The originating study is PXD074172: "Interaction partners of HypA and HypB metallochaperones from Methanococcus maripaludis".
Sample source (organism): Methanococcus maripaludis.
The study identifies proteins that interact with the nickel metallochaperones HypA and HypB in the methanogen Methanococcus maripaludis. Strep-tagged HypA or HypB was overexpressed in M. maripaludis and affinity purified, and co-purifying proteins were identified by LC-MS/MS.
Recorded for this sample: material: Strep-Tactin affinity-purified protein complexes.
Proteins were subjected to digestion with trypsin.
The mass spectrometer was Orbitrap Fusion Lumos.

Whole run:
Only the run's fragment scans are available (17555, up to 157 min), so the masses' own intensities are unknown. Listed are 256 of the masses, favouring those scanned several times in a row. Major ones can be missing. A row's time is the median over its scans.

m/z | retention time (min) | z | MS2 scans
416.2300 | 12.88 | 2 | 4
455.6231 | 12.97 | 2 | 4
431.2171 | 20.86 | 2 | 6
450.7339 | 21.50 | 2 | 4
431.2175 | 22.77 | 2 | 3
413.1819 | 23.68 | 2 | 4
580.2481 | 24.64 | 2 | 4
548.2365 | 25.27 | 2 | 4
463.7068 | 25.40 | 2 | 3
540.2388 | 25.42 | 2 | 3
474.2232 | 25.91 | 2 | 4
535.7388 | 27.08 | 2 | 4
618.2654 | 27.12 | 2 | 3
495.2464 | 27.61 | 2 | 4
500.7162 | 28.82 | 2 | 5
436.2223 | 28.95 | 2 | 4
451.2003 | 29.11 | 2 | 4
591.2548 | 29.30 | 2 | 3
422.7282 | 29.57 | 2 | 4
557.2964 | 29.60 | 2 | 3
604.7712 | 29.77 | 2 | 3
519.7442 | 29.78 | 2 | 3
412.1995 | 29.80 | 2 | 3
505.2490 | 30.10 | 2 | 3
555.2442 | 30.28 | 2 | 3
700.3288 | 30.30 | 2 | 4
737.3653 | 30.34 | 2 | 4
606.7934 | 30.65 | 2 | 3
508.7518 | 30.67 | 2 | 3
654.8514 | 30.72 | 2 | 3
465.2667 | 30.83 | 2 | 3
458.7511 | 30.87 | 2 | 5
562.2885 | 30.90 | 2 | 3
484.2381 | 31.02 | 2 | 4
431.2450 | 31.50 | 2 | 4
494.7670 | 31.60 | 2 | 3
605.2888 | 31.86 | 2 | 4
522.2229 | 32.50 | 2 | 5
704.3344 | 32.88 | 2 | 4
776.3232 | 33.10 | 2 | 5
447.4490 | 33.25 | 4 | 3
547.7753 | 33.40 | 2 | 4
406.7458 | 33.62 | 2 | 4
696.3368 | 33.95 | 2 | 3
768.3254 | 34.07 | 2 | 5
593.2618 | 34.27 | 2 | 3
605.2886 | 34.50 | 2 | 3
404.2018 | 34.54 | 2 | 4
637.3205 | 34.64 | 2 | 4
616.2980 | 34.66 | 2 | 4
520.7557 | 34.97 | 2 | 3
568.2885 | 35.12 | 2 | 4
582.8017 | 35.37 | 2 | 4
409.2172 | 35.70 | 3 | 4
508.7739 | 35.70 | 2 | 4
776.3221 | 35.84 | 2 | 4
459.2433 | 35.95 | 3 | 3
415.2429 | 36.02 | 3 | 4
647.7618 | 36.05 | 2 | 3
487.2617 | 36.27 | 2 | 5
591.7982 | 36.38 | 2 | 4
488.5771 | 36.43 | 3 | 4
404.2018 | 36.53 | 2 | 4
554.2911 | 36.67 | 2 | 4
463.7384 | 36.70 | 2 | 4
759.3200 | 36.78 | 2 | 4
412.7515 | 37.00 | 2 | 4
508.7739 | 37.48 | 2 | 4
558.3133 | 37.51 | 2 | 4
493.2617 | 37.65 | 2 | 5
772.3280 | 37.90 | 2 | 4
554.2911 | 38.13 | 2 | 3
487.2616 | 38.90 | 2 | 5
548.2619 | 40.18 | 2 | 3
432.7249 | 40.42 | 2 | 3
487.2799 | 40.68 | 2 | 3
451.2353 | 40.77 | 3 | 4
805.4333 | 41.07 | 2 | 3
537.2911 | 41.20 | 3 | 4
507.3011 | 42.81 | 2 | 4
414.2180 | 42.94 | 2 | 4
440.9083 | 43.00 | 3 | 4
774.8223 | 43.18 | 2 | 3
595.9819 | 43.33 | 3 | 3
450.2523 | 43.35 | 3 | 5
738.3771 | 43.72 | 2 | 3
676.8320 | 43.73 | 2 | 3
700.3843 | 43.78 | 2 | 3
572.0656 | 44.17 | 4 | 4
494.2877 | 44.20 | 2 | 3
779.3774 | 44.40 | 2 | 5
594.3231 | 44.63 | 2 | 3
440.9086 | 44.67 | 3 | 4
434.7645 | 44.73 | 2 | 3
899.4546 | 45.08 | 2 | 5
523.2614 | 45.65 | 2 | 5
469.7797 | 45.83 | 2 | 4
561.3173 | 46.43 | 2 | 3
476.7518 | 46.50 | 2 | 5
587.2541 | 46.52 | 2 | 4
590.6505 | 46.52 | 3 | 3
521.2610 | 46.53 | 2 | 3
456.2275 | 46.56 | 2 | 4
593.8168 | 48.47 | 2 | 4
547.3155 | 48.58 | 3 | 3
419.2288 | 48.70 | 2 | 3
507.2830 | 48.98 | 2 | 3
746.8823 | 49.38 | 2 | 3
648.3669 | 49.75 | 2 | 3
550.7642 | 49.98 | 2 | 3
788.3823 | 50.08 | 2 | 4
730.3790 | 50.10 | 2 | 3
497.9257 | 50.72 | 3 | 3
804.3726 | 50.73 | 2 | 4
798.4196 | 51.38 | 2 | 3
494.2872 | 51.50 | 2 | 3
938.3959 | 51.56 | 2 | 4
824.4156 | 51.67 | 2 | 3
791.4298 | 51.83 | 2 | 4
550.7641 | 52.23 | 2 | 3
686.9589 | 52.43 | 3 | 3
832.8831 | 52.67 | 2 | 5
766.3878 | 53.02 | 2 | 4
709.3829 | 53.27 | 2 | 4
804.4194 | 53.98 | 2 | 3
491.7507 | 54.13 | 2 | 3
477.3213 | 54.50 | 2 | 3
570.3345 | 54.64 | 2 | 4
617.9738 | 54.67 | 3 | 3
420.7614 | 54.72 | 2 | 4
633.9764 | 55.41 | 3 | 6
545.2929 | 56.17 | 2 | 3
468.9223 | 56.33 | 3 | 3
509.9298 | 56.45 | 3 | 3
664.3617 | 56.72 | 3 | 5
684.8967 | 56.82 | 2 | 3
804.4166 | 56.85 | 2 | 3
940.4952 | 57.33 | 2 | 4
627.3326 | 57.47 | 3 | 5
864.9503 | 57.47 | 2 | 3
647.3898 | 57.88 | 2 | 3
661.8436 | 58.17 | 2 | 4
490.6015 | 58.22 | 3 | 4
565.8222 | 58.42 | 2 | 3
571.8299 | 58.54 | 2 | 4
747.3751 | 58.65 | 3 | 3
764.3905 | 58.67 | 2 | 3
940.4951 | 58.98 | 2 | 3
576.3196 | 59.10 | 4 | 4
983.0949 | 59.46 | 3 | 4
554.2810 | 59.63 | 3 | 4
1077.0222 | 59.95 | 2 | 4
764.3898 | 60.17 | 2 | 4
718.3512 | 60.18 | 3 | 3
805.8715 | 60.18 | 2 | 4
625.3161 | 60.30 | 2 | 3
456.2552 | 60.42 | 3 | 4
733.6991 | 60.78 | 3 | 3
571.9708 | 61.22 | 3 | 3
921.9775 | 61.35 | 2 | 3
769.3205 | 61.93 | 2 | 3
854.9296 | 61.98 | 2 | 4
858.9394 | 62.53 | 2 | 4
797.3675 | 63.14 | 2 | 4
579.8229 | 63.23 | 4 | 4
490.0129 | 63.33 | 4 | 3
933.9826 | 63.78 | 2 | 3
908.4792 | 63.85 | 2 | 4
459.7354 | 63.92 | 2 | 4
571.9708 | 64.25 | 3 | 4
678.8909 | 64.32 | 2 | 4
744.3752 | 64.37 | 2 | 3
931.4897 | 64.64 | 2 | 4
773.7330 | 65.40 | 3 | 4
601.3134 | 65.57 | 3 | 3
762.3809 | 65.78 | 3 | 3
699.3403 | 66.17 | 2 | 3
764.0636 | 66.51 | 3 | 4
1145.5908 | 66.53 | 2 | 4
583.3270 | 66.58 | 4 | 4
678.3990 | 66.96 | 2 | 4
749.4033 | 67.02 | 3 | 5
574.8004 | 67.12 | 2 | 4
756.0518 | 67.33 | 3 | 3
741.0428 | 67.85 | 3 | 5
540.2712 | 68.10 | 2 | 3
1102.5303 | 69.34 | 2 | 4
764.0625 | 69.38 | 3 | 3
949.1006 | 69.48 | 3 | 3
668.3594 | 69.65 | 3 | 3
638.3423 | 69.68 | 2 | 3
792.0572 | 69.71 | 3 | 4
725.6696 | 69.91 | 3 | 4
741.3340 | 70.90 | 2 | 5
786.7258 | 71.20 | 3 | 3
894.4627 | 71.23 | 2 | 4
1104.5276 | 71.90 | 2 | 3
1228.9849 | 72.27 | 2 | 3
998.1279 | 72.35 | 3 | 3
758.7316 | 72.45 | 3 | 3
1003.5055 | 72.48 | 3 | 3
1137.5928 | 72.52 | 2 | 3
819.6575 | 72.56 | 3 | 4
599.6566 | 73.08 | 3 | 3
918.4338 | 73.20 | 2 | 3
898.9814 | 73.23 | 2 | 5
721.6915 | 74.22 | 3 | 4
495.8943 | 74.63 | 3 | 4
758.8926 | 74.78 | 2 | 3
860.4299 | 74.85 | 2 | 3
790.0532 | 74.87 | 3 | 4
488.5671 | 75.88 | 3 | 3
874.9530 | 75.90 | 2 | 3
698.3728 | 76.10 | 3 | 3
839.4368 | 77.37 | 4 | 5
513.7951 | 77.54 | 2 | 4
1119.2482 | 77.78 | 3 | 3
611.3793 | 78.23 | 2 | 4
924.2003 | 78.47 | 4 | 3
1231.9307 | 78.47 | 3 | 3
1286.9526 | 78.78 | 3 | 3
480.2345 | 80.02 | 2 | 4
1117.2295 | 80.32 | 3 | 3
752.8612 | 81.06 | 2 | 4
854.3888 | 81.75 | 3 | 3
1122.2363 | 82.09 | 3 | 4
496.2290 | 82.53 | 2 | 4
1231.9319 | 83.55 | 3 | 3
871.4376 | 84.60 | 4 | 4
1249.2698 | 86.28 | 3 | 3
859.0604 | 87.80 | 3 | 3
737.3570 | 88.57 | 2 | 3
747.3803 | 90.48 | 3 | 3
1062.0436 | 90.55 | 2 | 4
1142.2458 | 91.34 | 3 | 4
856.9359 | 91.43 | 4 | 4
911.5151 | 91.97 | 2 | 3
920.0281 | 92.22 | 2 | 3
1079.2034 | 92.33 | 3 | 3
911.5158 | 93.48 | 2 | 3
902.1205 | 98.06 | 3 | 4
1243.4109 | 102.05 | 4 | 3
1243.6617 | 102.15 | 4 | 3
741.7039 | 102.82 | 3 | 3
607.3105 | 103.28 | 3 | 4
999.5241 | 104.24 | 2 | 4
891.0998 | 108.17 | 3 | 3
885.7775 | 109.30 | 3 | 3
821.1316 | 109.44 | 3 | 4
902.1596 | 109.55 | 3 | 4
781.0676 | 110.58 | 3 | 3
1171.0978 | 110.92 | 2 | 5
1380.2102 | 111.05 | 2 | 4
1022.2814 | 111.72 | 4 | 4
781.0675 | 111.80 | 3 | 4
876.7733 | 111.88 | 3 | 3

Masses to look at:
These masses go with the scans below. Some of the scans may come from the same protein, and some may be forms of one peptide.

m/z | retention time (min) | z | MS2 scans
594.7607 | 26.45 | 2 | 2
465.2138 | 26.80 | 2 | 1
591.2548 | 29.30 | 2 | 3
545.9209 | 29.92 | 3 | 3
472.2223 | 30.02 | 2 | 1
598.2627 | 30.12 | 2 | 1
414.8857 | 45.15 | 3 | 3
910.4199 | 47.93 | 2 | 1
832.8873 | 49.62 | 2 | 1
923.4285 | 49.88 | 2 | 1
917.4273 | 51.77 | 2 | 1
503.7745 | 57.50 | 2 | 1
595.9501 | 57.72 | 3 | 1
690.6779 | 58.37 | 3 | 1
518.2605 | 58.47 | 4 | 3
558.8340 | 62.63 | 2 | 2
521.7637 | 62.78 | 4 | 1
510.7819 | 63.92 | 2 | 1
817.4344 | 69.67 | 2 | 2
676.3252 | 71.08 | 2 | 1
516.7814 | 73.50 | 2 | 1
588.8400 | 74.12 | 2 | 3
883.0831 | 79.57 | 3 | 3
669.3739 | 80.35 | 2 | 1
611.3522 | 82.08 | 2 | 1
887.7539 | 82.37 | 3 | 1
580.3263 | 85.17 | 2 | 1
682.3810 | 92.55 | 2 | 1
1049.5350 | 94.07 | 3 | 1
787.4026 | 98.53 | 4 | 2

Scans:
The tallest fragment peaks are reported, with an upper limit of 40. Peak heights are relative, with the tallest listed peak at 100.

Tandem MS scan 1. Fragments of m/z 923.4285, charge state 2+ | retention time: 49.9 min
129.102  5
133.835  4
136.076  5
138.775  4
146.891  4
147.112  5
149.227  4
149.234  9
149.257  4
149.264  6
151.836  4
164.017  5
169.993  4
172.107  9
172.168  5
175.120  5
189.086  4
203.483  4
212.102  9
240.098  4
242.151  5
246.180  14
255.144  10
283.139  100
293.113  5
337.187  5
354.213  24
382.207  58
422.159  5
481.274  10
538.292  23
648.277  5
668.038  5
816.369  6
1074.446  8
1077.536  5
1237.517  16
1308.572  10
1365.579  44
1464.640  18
Explained peaks: 129.10 is y1-H2O, 136.08 is immonium Y, 147.11 is y1, 246.18 is y2, 255.14 is a3, 283.14 is b3, 293.11 is internal YE, 354.21 is a4, 382.21 is b4, 481.27 is b5, 538.29 is b6, 816.37 is y6, 1074.45 is y8, 1237.52 is y9, 1308.57 is b12, 1365.58 is y11, 1464.64 is y12
Candidates: {"[Delta:H(2)C(2)]-AGQVVGAYEEYDYEVK": 0.85}

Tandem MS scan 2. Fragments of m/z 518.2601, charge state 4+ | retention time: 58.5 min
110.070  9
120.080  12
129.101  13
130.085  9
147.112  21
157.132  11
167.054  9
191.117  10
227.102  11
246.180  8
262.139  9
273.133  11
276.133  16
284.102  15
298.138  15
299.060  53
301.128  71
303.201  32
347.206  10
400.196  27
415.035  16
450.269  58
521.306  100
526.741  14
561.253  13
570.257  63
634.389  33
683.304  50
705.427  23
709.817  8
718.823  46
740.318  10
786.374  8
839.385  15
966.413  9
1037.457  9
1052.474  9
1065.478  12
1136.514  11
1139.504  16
Explained peaks: 110.07 is immonium H, 120.08 is immonium F, 129.10 is y1-H2O, 130.09 is y1-NH3, 147.11 is y1, 227.10 is internal PE, 246.18 is y2, 273.13 is a2, 276.13 is internal AFG, 298.14 is internal PEA, 301.13 is b2, 303.20 is y3, 400.20 is b3, 450.27 is y4, 521.31 is y5, 526.74 is b9++, 561.25 is b10-H2O++, 570.26 is b10++, 634.39 is y6, 683.30 is b12++, 705.43 is y7, 709.82 is b13-H2O++, 718.82 is b13++, 786.37 is b7, 1052.47 is b9, 1139.50 is b10
Candidates: {"YHVGSELHESPEALAFGVK": 0.99}

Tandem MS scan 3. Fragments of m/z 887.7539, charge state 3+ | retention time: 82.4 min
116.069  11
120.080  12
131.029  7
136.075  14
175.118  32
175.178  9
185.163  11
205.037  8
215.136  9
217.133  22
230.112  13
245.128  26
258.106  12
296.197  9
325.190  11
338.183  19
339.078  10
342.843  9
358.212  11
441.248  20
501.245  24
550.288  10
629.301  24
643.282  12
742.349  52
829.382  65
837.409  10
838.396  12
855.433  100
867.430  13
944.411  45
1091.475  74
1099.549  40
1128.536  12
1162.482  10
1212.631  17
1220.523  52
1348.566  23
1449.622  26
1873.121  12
Explained peaks: 120.08 is immonium F, 136.08 is immonium Y, 175.12 is y1, 217.13 is internal PF-CO, 230.11 is internal TQ, 245.13 is internal PF, 258.11 is internal QE, 338.18 is y2, 358.21 is internal LPF, 501.25 is y3, 550.29 is b9++, 629.30 is y4, 643.28 is b5, 742.35 is b6, 829.38 is y6, 837.41 is b7-H2O, 838.40 is b7-NH3, 855.43 is b7, 944.41 is y7, 1091.48 is y8, 1099.55 is b9, 1212.63 is b10, 1220.52 is y9, 1348.57 is y10, 1449.62 is y11
Candidates: {"LYHDNVLPFLTQEFDGE[Methyl]QYYR": 0.90}

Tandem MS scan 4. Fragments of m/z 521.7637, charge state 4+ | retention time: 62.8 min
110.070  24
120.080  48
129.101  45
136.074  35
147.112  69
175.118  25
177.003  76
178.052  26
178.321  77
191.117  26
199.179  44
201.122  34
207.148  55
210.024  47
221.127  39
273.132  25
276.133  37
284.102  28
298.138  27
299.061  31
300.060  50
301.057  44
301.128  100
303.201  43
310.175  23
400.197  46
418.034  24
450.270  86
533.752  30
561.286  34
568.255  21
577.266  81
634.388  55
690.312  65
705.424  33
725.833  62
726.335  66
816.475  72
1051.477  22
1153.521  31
Explained peaks: 110.07 is immonium H, 120.08 is immonium F, 129.10 is y1-H2O, 136.07 is immonium Y, 147.11 is y1, 273.13 is a2, 276.13 is internal AFG, 298.14 is internal PEA, 301.13 is b2, 303.20 is y3, 400.20 is b3, 450.27 is y4, 533.75 is b9++, 568.26 is b10-H2O++, 577.27 is b10++, 634.39 is y6, 690.31 is b12++, 705.42 is y7, 725.83 is b13++, 726.34 is b13++ M+1, 1153.52 is b10
Candidates: {"YHVGSELHE[Methyl]SPEALAFGVK": 0.45, "YHVGSE[Methyl]LHESPEALAFGVK": 0.40}
Same sequence; the site is what is uncertain.

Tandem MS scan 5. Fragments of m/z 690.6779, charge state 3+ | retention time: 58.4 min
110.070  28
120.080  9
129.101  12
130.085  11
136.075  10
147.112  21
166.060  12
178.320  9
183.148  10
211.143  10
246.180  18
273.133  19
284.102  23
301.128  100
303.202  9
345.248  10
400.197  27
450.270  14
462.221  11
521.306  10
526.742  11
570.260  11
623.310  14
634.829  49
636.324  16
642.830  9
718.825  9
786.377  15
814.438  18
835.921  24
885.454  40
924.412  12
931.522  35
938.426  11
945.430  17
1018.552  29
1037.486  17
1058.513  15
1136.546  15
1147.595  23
The same neutral mass as scan 2, in a different charge state and at about the same time. Recurring here: that scan's b9++, b10++, b13++, y1, y2, y3, y4 and y5.
Explained peaks: 110.07 is immonium H, 120.08 is immonium F, 129.10 is y1-H2O, 130.09 is y1-NH3, 136.08 is immonium Y, 147.11 is y1, 246.18 is y2, 273.13 is a2, 301.13 is b2, 303.20 is y3, 400.20 is b3, 450.27 is y4, 462.22 is b8++, 521.31 is y5, 526.74 is b9++, 570.26 is b10++, 636.32 is y18+++, 642.83 is y12++, 718.83 is b13++, 786.38 is b7, 835.92 is y16++, 885.45 is y17++, 931.52 is y9, 1018.55 is y10, 1147.60 is y11
Candidates: {"YHVGSELHESPEALAFGVK": 0.99}

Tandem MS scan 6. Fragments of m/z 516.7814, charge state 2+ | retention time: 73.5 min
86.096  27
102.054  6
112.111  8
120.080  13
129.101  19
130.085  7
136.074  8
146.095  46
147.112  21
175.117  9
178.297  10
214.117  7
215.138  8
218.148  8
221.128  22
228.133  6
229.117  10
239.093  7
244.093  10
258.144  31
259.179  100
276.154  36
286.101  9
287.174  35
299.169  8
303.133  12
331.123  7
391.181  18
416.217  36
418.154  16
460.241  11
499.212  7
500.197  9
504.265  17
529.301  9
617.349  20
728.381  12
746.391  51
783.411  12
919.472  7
Explained peaks: nothing assigned
Candidates: no reliable match

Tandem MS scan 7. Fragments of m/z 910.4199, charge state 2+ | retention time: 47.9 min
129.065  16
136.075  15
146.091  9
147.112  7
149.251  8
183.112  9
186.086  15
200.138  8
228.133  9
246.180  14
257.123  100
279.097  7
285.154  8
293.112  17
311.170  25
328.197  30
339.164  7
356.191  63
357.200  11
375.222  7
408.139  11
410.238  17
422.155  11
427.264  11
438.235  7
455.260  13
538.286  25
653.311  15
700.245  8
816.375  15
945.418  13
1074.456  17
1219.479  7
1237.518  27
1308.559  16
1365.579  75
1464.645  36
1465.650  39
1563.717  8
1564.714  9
Against scan 1, the neutral mass is about 26.02 Da lighter. Shared peaks include scan 1's y1, y2, y6, y8, y9, y11 and y12. Shifted by that mass: that scan's b3 to 257.12, b4 to 356.19, b5 to 455.26.
Explained peaks: 129.07 is b2, 136.08 is immonium Y, 147.11 is y1, 186.09 is internal GQ, 200.14 is internal QV-CO, 228.13 is internal QV, 246.18 is y2, 257.12 is b3, 279.10 is internal YD, 285.15 is internal GQV, 293.11 is internal YE, 328.20 is a4, 339.16 is b4-NH3, 356.19 is b4, 375.22 is y3, 408.14 is internal EYD, 422.16 is internal YEE, 427.26 is a5, 438.24 is b5-NH3, 455.26 is b5, 538.29 is y4, 653.31 is y5, 816.38 is y6, 945.42 is y7, 1074.46 is y8, 1237.52 is y9, 1308.56 is y10, 1365.58 is y11, 1464.65 is y12, 1465.65 is y12 M+1, 1563.72 is y13, 1564.71 is y13 M+1
Candidates: {"AGQVVGAYEEYDYEVK": 0.99}

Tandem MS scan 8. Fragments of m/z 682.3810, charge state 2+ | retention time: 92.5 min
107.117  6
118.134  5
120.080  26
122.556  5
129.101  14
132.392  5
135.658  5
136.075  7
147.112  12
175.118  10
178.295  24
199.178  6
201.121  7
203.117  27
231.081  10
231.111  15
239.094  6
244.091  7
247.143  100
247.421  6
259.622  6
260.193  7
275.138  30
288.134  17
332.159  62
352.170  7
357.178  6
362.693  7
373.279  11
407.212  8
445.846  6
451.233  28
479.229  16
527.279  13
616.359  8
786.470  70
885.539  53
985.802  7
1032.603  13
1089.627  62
Explained peaks: 120.08 is immonium F, 129.10 is y1-H2O, 147.11 is y1, 244.09 is internal NE, 247.14 is a2, 260.19 is y2, 275.14 is b2, 332.16 is b3, 357.18 is internal LNE, 373.28 is y3, 451.23 is a4, 479.23 is b4, 616.36 is y5, 786.47 is y7, 885.54 is y8, 1032.60 is y9, 1089.63 is y10
Candidates: {"[Delta:H(2)C(2)]-TFGFVGLNELLK": 0.85}

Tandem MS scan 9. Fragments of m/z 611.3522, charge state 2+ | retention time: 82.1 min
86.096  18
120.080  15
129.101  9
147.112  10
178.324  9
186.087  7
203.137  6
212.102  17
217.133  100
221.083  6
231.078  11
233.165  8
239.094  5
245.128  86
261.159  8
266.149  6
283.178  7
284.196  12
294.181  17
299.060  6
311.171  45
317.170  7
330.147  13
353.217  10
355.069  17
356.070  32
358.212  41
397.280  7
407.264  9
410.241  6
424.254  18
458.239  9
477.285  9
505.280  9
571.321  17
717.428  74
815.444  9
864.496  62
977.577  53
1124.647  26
Explained peaks: 86.10 is immonium L/I, 120.08 is immonium F, 129.10 is y1-H2O, 147.11 is y1, 212.10 is internal PN, 217.13 is a2, 233.17 is internal FL-CO, 245.13 is b2, 261.16 is internal FL, 294.18 is y2, 311.17 is internal PNV, 358.21 is b3, 407.26 is y3, 424.25 is internal PNVI, 458.24 is internal FPNV, 477.29 is a4, 505.28 is b4, 571.32 is internal PNVIF, 717.43 is y6, 815.44 is b7, 864.50 is y7, 977.58 is y8, 1124.65 is y9
Candidates: {"PFLFPNVIFK": 0.99}

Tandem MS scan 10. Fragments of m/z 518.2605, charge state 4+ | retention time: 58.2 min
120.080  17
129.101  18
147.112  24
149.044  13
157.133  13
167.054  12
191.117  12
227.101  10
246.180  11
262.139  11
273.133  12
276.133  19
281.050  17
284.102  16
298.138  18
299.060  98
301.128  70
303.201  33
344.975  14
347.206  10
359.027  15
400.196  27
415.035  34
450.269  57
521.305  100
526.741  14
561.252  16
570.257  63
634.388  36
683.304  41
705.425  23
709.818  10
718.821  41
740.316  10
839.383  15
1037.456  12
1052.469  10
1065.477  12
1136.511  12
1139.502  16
Same neutral mass as scan 5, at another charge and at about the same time. Recurring here: scan 5's b9++, b10++, b13++, y1, y2, y3, y4 and y5.
Explained peaks: 120.08 is immonium F, 129.10 is y1-H2O, 147.11 is y1, 227.10 is internal PE, 246.18 is y2, 273.13 is a2, 276.13 is internal AFG, 298.14 is internal PEA, 301.13 is b2, 303.20 is y3, 400.20 is b3, 450.27 is y4, 521.31 is y5, 526.74 is b9++, 561.25 is b10-H2O++, 570.26 is b10++, 634.39 is y6, 683.30 is b12++, 705.43 is y7, 709.82 is b13-H2O++, 718.82 is b13++, 1052.47 is b9, 1139.50 is b10
Candidates: {"YHVGSELHESPEALAFGVK": 0.99}

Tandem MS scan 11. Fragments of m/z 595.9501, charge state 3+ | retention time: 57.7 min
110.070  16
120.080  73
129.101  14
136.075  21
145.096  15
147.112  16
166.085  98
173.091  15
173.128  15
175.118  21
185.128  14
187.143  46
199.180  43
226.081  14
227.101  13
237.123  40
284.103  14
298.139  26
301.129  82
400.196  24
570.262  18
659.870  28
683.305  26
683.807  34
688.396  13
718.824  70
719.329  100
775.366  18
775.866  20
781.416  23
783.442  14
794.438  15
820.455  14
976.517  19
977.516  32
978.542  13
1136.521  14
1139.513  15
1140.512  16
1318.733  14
Against scan 2, this peptide measures about 284.18 Da lighter. Shared peaks include that scan's b2, b3, b10, b10++, b12++ and b13++. Shifted by that mass: that scan's y4 to 166.09 (y1 here), y5 to 237.12 (y2 here).
Explained peaks: 110.07 is immonium H, 120.08 is immonium F, 136.08 is immonium Y, 166.09 is y1, 185.13 is internal AL, 227.10 is internal PE, 237.12 is y2, 298.14 is internal PEA, 301.13 is b2, 400.20 is b3, 570.26 is b10++, 683.31 is b12++, 683.81 is b12++ M+1, 718.82 is b13++, 719.33 is b13++ M+1, 775.37 is b14++, 775.87 is b14++ M+1, 1139.51 is b10, 1140.51 is b10 M+1
Candidates: {"YHVGSELHESPEALAF": 0.90}

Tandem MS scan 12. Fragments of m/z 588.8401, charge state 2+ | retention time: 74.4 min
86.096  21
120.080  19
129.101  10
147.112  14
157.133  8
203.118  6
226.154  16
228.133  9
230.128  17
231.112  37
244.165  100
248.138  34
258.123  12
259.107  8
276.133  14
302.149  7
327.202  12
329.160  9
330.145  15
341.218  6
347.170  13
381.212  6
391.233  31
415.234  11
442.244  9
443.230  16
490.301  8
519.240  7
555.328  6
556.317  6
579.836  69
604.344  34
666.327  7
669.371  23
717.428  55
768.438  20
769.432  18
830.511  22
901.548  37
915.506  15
Explained peaks: 86.10 is immonium L/I, 120.08 is immonium F, 129.10 is y1-H2O, 147.11 is y1, 226.15 is y2-H2O, 228.13 is internal LN, 244.17 is y2, 248.14 is a2, 258.12 is b2-H2O, 259.11 is b2-NH3, 276.13 is b2, 327.20 is internal LNV, 329.16 is b3-H2O, 330.15 is b3-NH3, 341.22 is internal LLN, 347.17 is b3, 391.23 is y3, 442.24 is b4-H2O, 443.23 is b4-NH3, 490.30 is y4, 555.33 is b5-H2O, 556.32 is b5-NH3, 579.84 is p-H2O++, 604.34 is y5, 669.37 is b6-H2O, 717.43 is y6, 768.44 is b7-H2O, 830.51 is y7, 901.55 is y8, 915.51 is b8-H2O
Candidates: {"QFALLNVFPK": 0.99}

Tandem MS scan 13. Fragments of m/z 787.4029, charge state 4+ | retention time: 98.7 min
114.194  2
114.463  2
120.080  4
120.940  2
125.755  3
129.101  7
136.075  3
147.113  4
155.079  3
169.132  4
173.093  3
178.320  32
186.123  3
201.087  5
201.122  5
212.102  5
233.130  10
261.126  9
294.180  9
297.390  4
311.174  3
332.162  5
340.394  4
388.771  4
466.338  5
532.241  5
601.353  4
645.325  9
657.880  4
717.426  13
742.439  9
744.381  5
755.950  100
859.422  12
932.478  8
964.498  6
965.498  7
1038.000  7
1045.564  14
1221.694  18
Explained peaks: 120.08 is immonium F, 129.10 is y1-H2O, 136.08 is immonium Y, 147.11 is y1, 294.18 is y2, 532.24 is b5, 645.33 is b6, 717.43 is y6, 859.42 is b8, 964.50 is y17++, 1221.69 is y10
Candidates: {"MIAESLVDVLM[Oxidation]DGDAYGKPFLFPNVIFK at M+1": 0.85}

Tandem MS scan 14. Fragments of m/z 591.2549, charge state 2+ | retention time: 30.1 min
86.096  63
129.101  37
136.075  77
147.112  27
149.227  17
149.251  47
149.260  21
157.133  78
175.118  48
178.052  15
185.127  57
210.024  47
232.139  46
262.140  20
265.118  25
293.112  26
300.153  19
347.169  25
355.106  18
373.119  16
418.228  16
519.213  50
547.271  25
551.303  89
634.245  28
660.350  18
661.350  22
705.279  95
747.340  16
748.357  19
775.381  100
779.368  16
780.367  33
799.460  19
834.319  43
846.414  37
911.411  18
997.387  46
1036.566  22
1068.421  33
Explained peaks: 86.10 is immonium L/I, 136.08 is immonium Y, 157.13 is a2, 175.12 is y1, 185.13 is b2, 232.14 is y2, 265.12 is internal YE-CO, 293.11 is internal YE, 347.17 is y3, 519.21 is y5, 634.25 is y6, 705.28 is y7, 834.32 is y8, 997.39 is y9, 1068.42 is y10
Candidates: {"IAYEADGDDGR": 0.99}

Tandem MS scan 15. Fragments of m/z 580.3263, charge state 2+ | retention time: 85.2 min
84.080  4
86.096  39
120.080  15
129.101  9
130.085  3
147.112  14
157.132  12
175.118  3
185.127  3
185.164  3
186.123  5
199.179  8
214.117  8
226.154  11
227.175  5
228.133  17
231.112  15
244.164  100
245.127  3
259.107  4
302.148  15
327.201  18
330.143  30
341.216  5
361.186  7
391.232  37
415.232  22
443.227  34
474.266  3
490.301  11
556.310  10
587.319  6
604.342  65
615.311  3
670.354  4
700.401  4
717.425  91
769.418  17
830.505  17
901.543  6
Against scan 12, the neutral mass is about 17.03 Da lighter. Shared peaks include scan 12's y1, y2, y3, y4, y5, y6, y7 and y8. Moved by the same mass: that scan's b2 to 259.11, b3 to 330.14.
Explained peaks: 84.08 is immonium K-NH3, 86.10 is immonium L/I, 120.08 is immonium F, 129.10 is y1-H2O, 130.09 is y1-NH3, 147.11 is y1, 157.13 is internal AL-CO, 185.13 is internal AL, 186.12 is internal NV-CO, 199.18 is internal LL-CO, 214.12 is internal NV, 226.15 is y2-H2O, 227.18 is internal LL, 228.13 is internal LN, 231.11 is a2, 244.16 is y2, 245.13 is internal FP, 259.11 is b2, 302.15 is a3, 327.20 is internal LNV, 330.14 is b3, 341.22 is internal LLN, 361.19 is internal NVF, 391.23 is y3, 415.23 is a4, 443.23 is b4, 474.27 is internal LNVF, 490.30 is y4, 556.31 is b5, 587.32 is y5-NH3, 604.34 is y5, 670.35 is b6, 700.40 is y6-NH3, 717.43 is y6, 769.42 is b7, 830.51 is y7, 901.54 is y8
Candidates: {"[Gln->pyro-Glu]-QFALLNVFPK": 0.99}

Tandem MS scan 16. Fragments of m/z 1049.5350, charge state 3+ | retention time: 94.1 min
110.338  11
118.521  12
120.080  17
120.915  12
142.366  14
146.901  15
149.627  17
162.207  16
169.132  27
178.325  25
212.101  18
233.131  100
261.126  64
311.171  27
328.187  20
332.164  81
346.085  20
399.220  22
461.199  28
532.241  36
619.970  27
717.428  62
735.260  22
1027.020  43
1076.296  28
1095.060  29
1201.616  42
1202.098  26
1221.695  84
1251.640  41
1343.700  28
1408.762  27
Explained peaks: 120.08 is immonium F, 212.10 is internal PN, 233.13 is a2, 261.13 is b2, 311.17 is internal PNV, 328.19 is internal LVD, 332.16 is b3, 461.20 is b4, 717.43 is y6, 1221.70 is y10
Candidates: {"M[Oxidation]IAESLVDVLMDGDAYGKPFLFPNVIFK at M+1": 0.55}

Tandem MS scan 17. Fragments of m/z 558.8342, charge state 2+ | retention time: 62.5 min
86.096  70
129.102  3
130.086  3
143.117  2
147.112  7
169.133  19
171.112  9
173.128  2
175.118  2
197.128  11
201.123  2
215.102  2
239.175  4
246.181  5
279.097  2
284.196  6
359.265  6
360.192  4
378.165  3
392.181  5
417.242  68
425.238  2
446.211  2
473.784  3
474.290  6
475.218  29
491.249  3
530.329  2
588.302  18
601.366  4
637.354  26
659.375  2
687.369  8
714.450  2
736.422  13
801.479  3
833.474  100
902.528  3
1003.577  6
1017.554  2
Explained peaks: 86.10 is immonium L/I, 129.10 is y1-H2O, 130.09 is y1-NH3, 143.12 is a2, 147.11 is y1, 169.13 is internal PV-CO, 171.11 is b2, 197.13 is internal PV, 246.18 is y2, 279.10 is internal YD, 284.20 is b3, 359.27 is y3, 360.19 is internal PVY, 378.17 is internal VYD, 392.18 is internal YDI, 417.24 is y7++, 473.78 is y8++, 474.29 is y4, 475.22 is internal PVYD, 491.25 is internal VYDI, 588.30 is internal PVYDI, 637.35 is y5, 687.37 is internal PVYDIV, 736.42 is y6, 833.47 is y7, 1003.58 is y9
Candidates: {"LGIPVYDIVK": 0.99}
Likely interfering peptide: VDTSLALLER [z=2] - 175.12 is y1, 215.10 is b2, 530.33 is y4, 601.37 is y5, 714.45 is y6, 801.48 is y7, 902.53 is y8, 1017.55 is y9

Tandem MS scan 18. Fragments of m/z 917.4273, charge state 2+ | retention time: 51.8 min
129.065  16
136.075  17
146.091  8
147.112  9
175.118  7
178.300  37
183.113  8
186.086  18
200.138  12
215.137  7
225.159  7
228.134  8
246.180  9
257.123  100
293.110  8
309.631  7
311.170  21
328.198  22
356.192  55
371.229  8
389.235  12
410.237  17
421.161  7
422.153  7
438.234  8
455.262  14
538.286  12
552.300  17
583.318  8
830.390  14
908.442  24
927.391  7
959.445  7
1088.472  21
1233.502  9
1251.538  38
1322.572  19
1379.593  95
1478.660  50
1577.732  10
Against scan 7, the neutral mass is about 14.01 Da heavier. The peaks in common include scan 7's b2, b3, b4, b5, y1 and y2. Moved by the same mass: scan 7's y3 to 389.24, y4 to 552.30, y6 to 830.39, y8 to 1088.47, y9 to 1251.54.
Explained peaks: 129.07 is b2, 136.08 is immonium Y, 147.11 is y1, 186.09 is internal GQ, 200.14 is internal QV-CO, 228.13 is internal QV, 246.18 is y2, 257.12 is b3, 293.11 is internal YE, 328.20 is a4, 356.19 is b4, 371.23 is y3-H2O, 389.24 is y3, 422.15 is internal YEE, 438.23 is b5-NH3, 455.26 is b5, 552.30 is y4, 583.32 is b7, 830.39 is y6, 1088.47 is y8, 1251.54 is y9, 1322.57 is y10, 1379.59 is y11, 1478.66 is y12, 1577.73 is y13
Candidates: {"AGQVVGAYEEYDYE[Methyl]VK": 0.90}

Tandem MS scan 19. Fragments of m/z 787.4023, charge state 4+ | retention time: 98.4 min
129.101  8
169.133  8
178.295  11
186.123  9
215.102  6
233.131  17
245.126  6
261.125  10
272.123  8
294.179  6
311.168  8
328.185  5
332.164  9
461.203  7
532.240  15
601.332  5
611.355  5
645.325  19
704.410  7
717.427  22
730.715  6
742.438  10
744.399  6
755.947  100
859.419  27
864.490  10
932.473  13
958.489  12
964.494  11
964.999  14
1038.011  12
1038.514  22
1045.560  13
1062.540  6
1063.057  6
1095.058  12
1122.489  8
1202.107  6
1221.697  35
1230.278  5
Explained peaks: 129.10 is y1-H2O, 294.18 is y2, 311.17 is internal PNV, 328.19 is internal LVD, 532.24 is b5, 611.36 is y10++, 645.33 is b6, 717.43 is y6, 744.40 is b7, 859.42 is b8, 864.49 is y7, 958.49 is b9, 964.49 is y17++, 965.00 is y17++ M+1, 1038.01 is y18++, 1038.51 is y18++ M+1, 1221.70 is y10
Candidates: {"MIAESLVDVLM[Oxidation]DGDAYGKPFLFPNVIFK at M+1": 0.90}

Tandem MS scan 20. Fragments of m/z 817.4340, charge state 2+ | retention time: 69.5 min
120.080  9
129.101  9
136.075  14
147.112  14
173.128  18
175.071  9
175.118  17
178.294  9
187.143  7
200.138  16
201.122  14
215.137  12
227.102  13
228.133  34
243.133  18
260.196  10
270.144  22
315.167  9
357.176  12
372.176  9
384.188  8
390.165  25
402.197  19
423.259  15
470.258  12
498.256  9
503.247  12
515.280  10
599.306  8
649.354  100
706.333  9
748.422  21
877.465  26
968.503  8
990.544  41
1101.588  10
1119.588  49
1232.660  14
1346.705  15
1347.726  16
Explained peaks: 129.10 is y1-H2O, 136.08 is immonium Y, 147.11 is y1, 173.13 is internal SI-CO, 175.07 is b2, 200.14 is internal IN-CO, 201.12 is internal SI, 215.14 is internal LE-CO, 227.10 is internal PE, 228.13 is internal IN, 243.13 is internal LE, 260.20 is y2, 270.14 is b3-H2O, 315.17 is internal SIN, 357.18 is internal NLE, 372.18 is internal ELE, 384.19 is b4-H2O, 390.17 is internal PEY, 402.20 is b4, 423.26 is y3, 470.26 is internal INLE, 498.26 is b5-NH3, 503.25 is internal PEYL, 515.28 is b5, 649.35 is y5, 748.42 is y6, 877.47 is y7, 990.54 is y8, 1101.59 is y9-H2O, 1119.59 is y9, 1346.71 is y11
Candidates: {"SSINLELEVPEYLK": 0.99}

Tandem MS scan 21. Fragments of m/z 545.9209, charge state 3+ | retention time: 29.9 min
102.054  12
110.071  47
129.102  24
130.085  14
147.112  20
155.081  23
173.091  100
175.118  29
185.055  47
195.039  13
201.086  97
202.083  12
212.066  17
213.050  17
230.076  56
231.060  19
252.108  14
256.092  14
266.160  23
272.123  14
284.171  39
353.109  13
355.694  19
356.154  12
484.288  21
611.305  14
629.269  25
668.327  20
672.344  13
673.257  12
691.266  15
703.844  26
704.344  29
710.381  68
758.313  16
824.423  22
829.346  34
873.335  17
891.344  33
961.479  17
Explained peaks: 102.05 is immonium E, 110.07 is immonium H, 129.10 is y1-H2O, 130.09 is y1-NH3, 147.11 is y1, 202.08 is a2, 212.07 is b2-H2O, 213.05 is b2-NH3, 230.08 is b2, 266.16 is y2-H2O, 284.17 is y2, 355.69 is y6++, 484.29 is y4, 611.31 is y10++, 668.33 is y11++, 703.84 is y12++, 704.34 is y12++ M+1, 710.38 is y6, 824.42 is y7, 961.48 is y8
Candidates: {"DNANLM[Oxidation]HNPESIHK": 0.99}

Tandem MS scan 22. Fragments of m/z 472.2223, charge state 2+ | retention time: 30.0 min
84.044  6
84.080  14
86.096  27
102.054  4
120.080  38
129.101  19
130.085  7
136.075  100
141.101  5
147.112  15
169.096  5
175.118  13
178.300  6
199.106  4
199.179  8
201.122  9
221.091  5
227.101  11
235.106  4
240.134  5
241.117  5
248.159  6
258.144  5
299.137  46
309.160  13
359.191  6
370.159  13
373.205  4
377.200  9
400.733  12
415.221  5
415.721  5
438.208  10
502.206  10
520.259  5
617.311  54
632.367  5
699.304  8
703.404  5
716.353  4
Explained peaks: 84.04 is immonium E-H2O, 84.08 is immonium K-NH3, 102.05 is immonium E, 129.10 is y1-H2O, 130.09 is y1-NH3, 136.08 is immonium Y, 147.11 is y1, 241.12 is internal PE[Methyl], 248.16 is y2, 299.14 is a2, 309.16 is y5++, 359.19 is y3-H2O, 370.16 is internal PE[Methyl]E, 377.20 is y3, 520.26 is y4, 617.31 is y5
Candidates: {"YYPE[Methyl]ETK": 0.85}

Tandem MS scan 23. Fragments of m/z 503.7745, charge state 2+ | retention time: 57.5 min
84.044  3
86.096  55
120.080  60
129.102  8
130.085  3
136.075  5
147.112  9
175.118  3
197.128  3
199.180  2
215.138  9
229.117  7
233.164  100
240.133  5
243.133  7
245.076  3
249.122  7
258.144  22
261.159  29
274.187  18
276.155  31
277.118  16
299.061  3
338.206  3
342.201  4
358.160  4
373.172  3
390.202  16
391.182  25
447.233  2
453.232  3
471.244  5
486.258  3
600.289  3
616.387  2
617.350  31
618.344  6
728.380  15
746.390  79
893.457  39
Explained peaks: 84.04 is immonium E-H2O, 86.10 is immonium L/I, 120.08 is immonium F, 129.10 is y1-H2O, 130.09 is y1-NH3, 147.11 is y1, 215.14 is internal EI-CO, 229.12 is internal LD, 233.16 is a2, 243.13 is internal EI, 245.08 is internal DE, 249.12 is internal FE-CO, 258.14 is y2-H2O, 261.16 is b2, 276.16 is y2, 277.12 is internal FE, 342.20 is internal ILD, 358.16 is internal LDE, 373.17 is y3-H2O, 390.20 is b3, 391.18 is y3, 447.23 is y7++, 471.24 is internal EILD, 486.26 is y4-H2O, 617.35 is y5, 728.38 is y6-H2O, 746.39 is y6, 893.46 is y7
Candidates: {"LFEILDEK": 0.99}

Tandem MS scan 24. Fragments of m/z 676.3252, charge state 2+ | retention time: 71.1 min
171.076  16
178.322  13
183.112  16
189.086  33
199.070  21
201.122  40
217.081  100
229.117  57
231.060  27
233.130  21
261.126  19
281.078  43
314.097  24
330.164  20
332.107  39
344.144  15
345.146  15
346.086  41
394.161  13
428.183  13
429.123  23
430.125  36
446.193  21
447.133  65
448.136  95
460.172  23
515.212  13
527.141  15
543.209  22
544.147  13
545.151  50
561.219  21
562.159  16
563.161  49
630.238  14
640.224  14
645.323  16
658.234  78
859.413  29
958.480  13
Explained peaks: 217.08 is y2-CH4SO, 281.08 is y2, 330.16 is y3-CH4SO, 394.16 is y3, 645.32 is b6, 859.41 is b8, 958.48 is b9
Candidates: {"MIAESLVDVLM[Oxidation]D": 0.80}

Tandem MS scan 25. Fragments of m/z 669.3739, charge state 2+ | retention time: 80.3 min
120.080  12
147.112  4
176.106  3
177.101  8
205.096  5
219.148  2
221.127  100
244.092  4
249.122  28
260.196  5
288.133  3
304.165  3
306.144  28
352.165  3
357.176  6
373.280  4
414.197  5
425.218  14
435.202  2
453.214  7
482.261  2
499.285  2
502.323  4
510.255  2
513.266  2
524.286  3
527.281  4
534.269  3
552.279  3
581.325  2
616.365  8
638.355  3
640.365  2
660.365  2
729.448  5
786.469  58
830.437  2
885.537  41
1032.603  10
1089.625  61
Compared with scan 8, this peptide measures about 26.01 Da lighter. Shared peaks include that scan's y1, y2, y3, y5, y7, y8, y9 and y10. Shifted by that mass: that scan's b2 to 249.12, b3 to 306.14, b4 to 453.21.
Explained peaks: 120.08 is immonium F, 147.11 is y1, 177.10 is internal FG-CO, 205.10 is internal FG, 221.13 is a2, 244.09 is internal NE, 249.12 is b2, 260.20 is y2, 288.13 is b3-H2O, 304.17 is internal GFV, 306.14 is b3, 352.17 is internal FGF, 357.18 is internal LNE, 373.28 is y3, 414.20 is internal GLNE, 425.22 is a4, 435.20 is b4-H2O, 453.21 is b4, 502.32 is y4, 524.29 is a5, 534.27 is b5-H2O, 552.28 is b5, 616.37 is y5, 660.37 is p-H2O++, 729.45 is y6, 786.47 is y7, 885.54 is y8, 1032.60 is y9, 1089.63 is y10
Candidates: {"TFGFVGLNELLK": 0.99}

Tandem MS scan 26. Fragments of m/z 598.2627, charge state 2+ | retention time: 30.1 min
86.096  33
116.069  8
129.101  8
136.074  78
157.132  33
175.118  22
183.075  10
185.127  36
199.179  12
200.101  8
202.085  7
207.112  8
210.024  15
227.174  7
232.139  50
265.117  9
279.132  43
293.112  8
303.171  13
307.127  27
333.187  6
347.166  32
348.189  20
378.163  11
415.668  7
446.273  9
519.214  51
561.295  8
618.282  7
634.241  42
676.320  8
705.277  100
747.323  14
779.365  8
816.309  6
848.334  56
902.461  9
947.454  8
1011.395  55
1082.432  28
Against scan 14, the neutral mass is about 14.02 Da heavier. Shared peaks include scan 14's b2, y1, y2, y3, y5, y6 and y7. Moved by the same mass: that scan's y8 to 848.33, y9 to 1011.40, y10 to 1082.43.
Explained peaks: 86.10 is immonium L/I, 136.07 is immonium Y, 157.13 is a2, 175.12 is y1, 185.13 is b2, 232.14 is y2, 279.13 is internal YE[Methyl]-CO, 307.13 is internal YE[Methyl], 347.17 is y3, 348.19 is b3, 378.16 is internal AYE[Methyl], 415.67 is y8-H2O++, 519.21 is y5, 634.24 is y6, 705.28 is y7, 848.33 is y8, 1011.40 is y9, 1082.43 is y10
Candidates: {"IAYE[Methyl]ADGDDGR": 0.90}

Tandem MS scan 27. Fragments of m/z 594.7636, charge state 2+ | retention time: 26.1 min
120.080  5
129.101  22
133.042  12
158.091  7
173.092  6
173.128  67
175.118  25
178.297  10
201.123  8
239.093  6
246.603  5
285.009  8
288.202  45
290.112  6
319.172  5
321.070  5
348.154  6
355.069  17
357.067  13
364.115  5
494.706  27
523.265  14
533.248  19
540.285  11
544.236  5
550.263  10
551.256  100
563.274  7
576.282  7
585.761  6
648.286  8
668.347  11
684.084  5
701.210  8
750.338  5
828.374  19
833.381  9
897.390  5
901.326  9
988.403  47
Explained peaks: 133.04 is immonium C(cam), 158.09 is y1-NH3, 173.13 is a2, 175.12 is y1, 201.12 is b2, 288.20 is y2, 321.07 is internal C[Carbamidomethyl]C[Carbamidomethyl], 494.71 is y7++, 523.27 is y4-NH3, 540.29 is y4, 544.24 is y8++, 585.76 is p-H2O++, 668.35 is y5, 828.37 is y6, 901.33 is b7, 988.40 is y7
Candidates: {"TVC[Carbamidomethyl]C[Carbamidomethyl]QHDLR": 0.99}

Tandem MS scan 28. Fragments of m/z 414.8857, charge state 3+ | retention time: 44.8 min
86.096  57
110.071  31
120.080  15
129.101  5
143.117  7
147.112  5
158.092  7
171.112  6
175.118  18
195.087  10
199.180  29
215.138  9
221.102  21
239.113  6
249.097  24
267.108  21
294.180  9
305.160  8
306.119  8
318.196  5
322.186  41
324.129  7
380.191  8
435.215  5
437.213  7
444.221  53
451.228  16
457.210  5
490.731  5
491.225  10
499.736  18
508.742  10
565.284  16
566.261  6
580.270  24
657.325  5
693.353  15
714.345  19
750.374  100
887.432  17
Explained peaks: 86.10 is immonium L/I, 110.07 is immonium H, 120.08 is immonium F, 143.12 is internal GL-CO, 158.09 is y1-NH3, 171.11 is internal GL, 175.12 is y1, 195.09 is internal HG, 199.18 is a2, 239.11 is internal EH-CO, 249.10 is internal EH-H2O, 267.11 is internal EH, 305.16 is y2-NH3, 306.12 is internal EHG-H2O, 322.19 is y2, 324.13 is internal EHG, 380.19 is internal IEH, 435.22 is y7-H2O++, 437.21 is internal IEHG, 444.22 is y7++, 451.23 is y3, 499.74 is y8-H2O++, 508.74 is y8++, 565.28 is y9++, 580.27 is y4, 693.35 is y5, 750.37 is y6, 887.43 is y7
Candidates: {"LIEHGLEEFR": 0.99}

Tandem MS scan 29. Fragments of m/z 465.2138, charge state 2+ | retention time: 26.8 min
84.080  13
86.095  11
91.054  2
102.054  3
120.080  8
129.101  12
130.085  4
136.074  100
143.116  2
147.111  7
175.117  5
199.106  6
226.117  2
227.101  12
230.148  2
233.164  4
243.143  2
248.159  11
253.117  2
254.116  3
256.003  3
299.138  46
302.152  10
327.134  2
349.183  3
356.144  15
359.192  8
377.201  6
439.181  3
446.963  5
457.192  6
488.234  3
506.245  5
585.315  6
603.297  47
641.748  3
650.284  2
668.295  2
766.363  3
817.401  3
Relative to scan 22, this peptide measures about 14.02 Da lighter. The peaks in common include that scan's y1, y2 and y3. Shifted by that mass, divided by the ion's charge: scan 22's y4 to 506.25, y5 to 603.30, y5++ to 302.15.
Explained peaks: 84.08 is immonium K-NH3, 102.05 is immonium E, 129.10 is y1-H2O, 130.09 is y1-NH3, 136.07 is immonium Y, 147.11 is y1, 199.11 is internal PE-CO, 227.10 is internal PE, 230.15 is y2-H2O, 248.16 is y2, 299.14 is a2, 302.15 is y5++, 327.13 is b2, 356.14 is internal PEE, 359.19 is y3-H2O, 377.20 is y3, 457.19 is internal PEET, 488.23 is y4-H2O, 506.25 is y4, 603.30 is y5, 766.36 is y6
Candidates: {"YYPEETK": 0.99}

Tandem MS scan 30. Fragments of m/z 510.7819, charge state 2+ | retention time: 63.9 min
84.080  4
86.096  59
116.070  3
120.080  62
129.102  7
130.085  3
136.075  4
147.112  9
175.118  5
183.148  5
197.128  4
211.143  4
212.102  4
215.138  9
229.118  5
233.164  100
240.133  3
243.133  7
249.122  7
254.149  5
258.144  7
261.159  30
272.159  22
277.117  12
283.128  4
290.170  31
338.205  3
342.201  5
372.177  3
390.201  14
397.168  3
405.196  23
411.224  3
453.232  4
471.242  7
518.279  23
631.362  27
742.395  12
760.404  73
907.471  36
Against scan 23, the neutral mass is about 14.01 Da heavier. The peaks in common include that scan's b2, b3 and y1. Moved by the same mass: that scan's y2 to 290.17, y3 to 405.20, y5 to 631.36, y6 to 760.40, y7 to 907.47.
Explained peaks: 84.08 is immonium K-NH3, 86.10 is immonium L/I, 120.08 is immonium F, 129.10 is y1-H2O, 130.09 is y1-NH3, 147.11 is y1, 215.14 is internal EI-CO, 229.12 is internal LD, 233.16 is a2, 243.13 is internal EI, 249.12 is internal FE-CO, 261.16 is b2, 272.16 is y2-H2O, 277.12 is internal FE, 290.17 is y2, 342.20 is internal ILD, 372.18 is internal LDE[Methyl], 390.20 is b3, 405.20 is y3, 471.24 is internal EILD, 518.28 is y4, 631.36 is y5, 742.40 is y6-H2O, 760.40 is y6, 907.47 is y7
Candidates: {"LFEILDE[Methyl]K": 0.90}

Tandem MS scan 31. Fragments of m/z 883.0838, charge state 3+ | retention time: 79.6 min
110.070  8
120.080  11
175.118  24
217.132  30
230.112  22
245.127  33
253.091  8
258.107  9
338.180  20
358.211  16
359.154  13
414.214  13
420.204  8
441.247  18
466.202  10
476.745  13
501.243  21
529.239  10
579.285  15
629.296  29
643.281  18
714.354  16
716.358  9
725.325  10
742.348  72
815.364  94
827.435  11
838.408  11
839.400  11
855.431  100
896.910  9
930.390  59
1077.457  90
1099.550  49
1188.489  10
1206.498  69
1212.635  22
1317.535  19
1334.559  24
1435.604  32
Relative to scan 3, this peptide measures about 14.01 Da lighter. The peaks in common include that scan's b6, b7, b9, b10, y1, y2, y3 and y4. Shifted by that mass: scan 3's y6 to 815.36, y7 to 930.39, y8 to 1077.46, y9 to 1206.50, y10 to 1334.56.
Explained peaks: 110.07 is immonium H, 120.08 is immonium F, 175.12 is y1, 217.13 is internal PF-CO, 230.11 is internal TQ, 245.13 is internal PF, 253.09 is internal HD, 258.11 is internal QE, 338.18 is y2, 358.21 is internal LPF, 359.15 is internal TQE, 414.21 is b3, 466.20 is internal HDNV, 476.75 is b8++, 501.24 is y3, 529.24 is b4, 629.30 is y4, 643.28 is b5, 714.35 is a6, 716.36 is internal PFLTQE, 725.33 is b6-NH3, 742.35 is b6, 815.36 is y6, 827.44 is a7, 838.41 is b7-NH3, 855.43 is b7, 896.91 is y14++, 930.39 is y7, 1077.46 is y8, 1099.55 is b9, 1188.49 is y9-H2O, 1206.50 is y9, 1212.64 is b10, 1317.54 is y10-NH3, 1334.56 is y10, 1435.60 is y11
Candidates: {"LYHDNVLPFLTQEFDGEQYYR": 0.99}

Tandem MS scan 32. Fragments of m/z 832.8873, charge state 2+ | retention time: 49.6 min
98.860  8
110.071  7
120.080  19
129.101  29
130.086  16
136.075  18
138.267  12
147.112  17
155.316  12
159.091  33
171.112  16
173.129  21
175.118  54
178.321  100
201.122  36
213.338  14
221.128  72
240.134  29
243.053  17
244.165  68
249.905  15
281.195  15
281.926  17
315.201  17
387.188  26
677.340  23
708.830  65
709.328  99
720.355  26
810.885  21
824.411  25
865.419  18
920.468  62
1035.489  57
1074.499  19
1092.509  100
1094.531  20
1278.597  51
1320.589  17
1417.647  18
Explained peaks: 159.09 is immonium W, 173.13 is a2, 175.12 is y1, 201.12 is b2, 240.13 is b3-H2O, 387.19 is b4, 720.36 is y6, 920.47 is y8, 1035.49 is y9, 1074.50 is y10-H2O, 1092.51 is y10, 1278.60 is y11
Candidates: {"LSGEWGN[Deamidated]SIEESSLR": 0.99}

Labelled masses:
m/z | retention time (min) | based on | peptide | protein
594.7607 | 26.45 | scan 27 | TVC[Carbamidomethyl]C[Carbamidomethyl]QHDLR | Ribonucleoside-triphosphate reductase (A0A7J9S1K7)
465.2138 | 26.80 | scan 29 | YYPEETK | Ribonucleoside-triphosphate reductase (A0A7J9S1K7)
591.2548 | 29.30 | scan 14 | IAYEADGDDGR | Ribonucleoside-triphosphate reductase (A0A7J9S1K7)
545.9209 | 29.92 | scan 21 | DNANLM[Oxidation]HNPESIHK | Ribonucleoside-triphosphate reductase (A0A7J9S1K7)
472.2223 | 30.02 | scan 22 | YYPE[Methyl]ETK | Ribonucleoside-triphosphate reductase (A0A7J9S1K7)
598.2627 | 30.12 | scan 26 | IAYE[Methyl]ADGDDGR | Ribonucleoside-triphosphate reductase (A0A7J9S1K7)
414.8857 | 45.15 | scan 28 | LIEHGLEEFR | Ribonucleoside-triphosphate reductase (A0A7J9S1K7)
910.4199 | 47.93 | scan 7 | AGQVVGAYEEYDYEVK | Ribonucleoside-triphosphate reductase (A0A7J9S1K7)
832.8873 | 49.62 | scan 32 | LSGEWGN[Deamidated]SIEESSLR | Ribonucleoside-triphosphate reductase (A0A7J9S1K7)
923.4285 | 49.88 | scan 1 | [Delta:H(2)C(2)]-AGQVVGAYEEYDYEVK | Ribonucleoside-triphosphate reductase (A0A7J9S1K7)
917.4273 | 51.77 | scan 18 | AGQVVGAYEEYDYE[Methyl]VK | Ribonucleoside-triphosphate reductase (A0A7J9S1K7)
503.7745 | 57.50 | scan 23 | LFEILDEK | Ribonucleoside-triphosphate reductase (A0A7J9S1K7)
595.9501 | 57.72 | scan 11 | YHVGSELHESPEALAF | Ribonucleoside-triphosphate reductase (A0A7J9S1K7)
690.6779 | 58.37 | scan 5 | YHVGSELHESPEALAFGVK | Ribonucleoside-triphosphate reductase (A0A7J9S1K7)
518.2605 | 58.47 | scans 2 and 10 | YHVGSELHESPEALAFGVK | Ribonucleoside-triphosphate reductase (A0A7J9S1K7)
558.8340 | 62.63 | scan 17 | LGIPVYDIVK | Ribonucleoside-triphosphate reductase (A0A7J9S1K7)
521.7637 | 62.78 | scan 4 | YHVGSELHE[Methyl]SPEALAFGVK (site uncertain) | Ribonucleoside-triphosphate reductase (A0A7J9S1K7)
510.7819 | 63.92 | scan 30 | LFEILDE[Methyl]K | Ribonucleoside-triphosphate reductase (A0A7J9S1K7)
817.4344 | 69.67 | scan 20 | SSINLELEVPEYLK | Ribonucleoside-triphosphate reductase (A0A7J9S1K7)
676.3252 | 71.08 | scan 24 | MIAESLVDVLM[Oxidation]D (uncertain) | Ribonucleoside-triphosphate reductase (A0A7J9S1K7), if the peptide is right
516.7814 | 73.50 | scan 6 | unknown | -
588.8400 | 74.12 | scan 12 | QFALLNVFPK | Ribonucleoside-triphosphate reductase (A0A7J9S1K7)
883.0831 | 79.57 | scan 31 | LYHDNVLPFLTQEFDGEQYYR | Ribonucleoside-triphosphate reductase (A0A7J9S1K7)
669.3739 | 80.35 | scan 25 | TFGFVGLNELLK | Ribonucleoside-triphosphate reductase (A0A7J9S1K7)
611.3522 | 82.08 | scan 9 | PFLFPNVIFK | Ribonucleoside-triphosphate reductase (A0A7J9S1K7)
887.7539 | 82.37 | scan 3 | LYHDNVLPFLTQEFDGE[Methyl]QYYR | Ribonucleoside-triphosphate reductase (A0A7J9S1K7)
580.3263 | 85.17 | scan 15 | [Gln->pyro-Glu]-QFALLNVFPK | Ribonucleoside-triphosphate reductase (A0A7J9S1K7)
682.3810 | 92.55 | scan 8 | [Delta:H(2)C(2)]-TFGFVGLNELLK | Ribonucleoside-triphosphate reductase (A0A7J9S1K7)
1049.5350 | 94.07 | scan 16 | M[Oxidation]IAESLVDVLMDGDAYGKPFLFPNVIFK at M+1 (uncertain) | Ribonucleoside-triphosphate reductase (A0A7J9S1K7), if the peptide is right
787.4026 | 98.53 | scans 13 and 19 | MIAESLVDVLM[Oxidation]DGDAYGKPFLFPNVIFK at M+1 | Ribonucleoside-triphosphate reductase (A0A7J9S1K7)

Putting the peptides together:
- Scans 1, 2, 3, 4, 5, 7, 8, 9, 10, 11, 12, 13, 14, 15, 17, 18, 19, 20, 21, 22, 23, 25, 26, 27, 28, 29, 30, 31 and 32: 17 peptides of Ribonucleoside-triphosphate reductase (HNP97_001646, A0A7J9S1K7). These scans cover residues 156-165, 171-180, 188-201, 210-219, 242-250, 343-356, 363-406, 456-470, 484-502, 521-541, 548-578 and 619-625 of its 770 residues. Scans 16 and 24 may belong here too.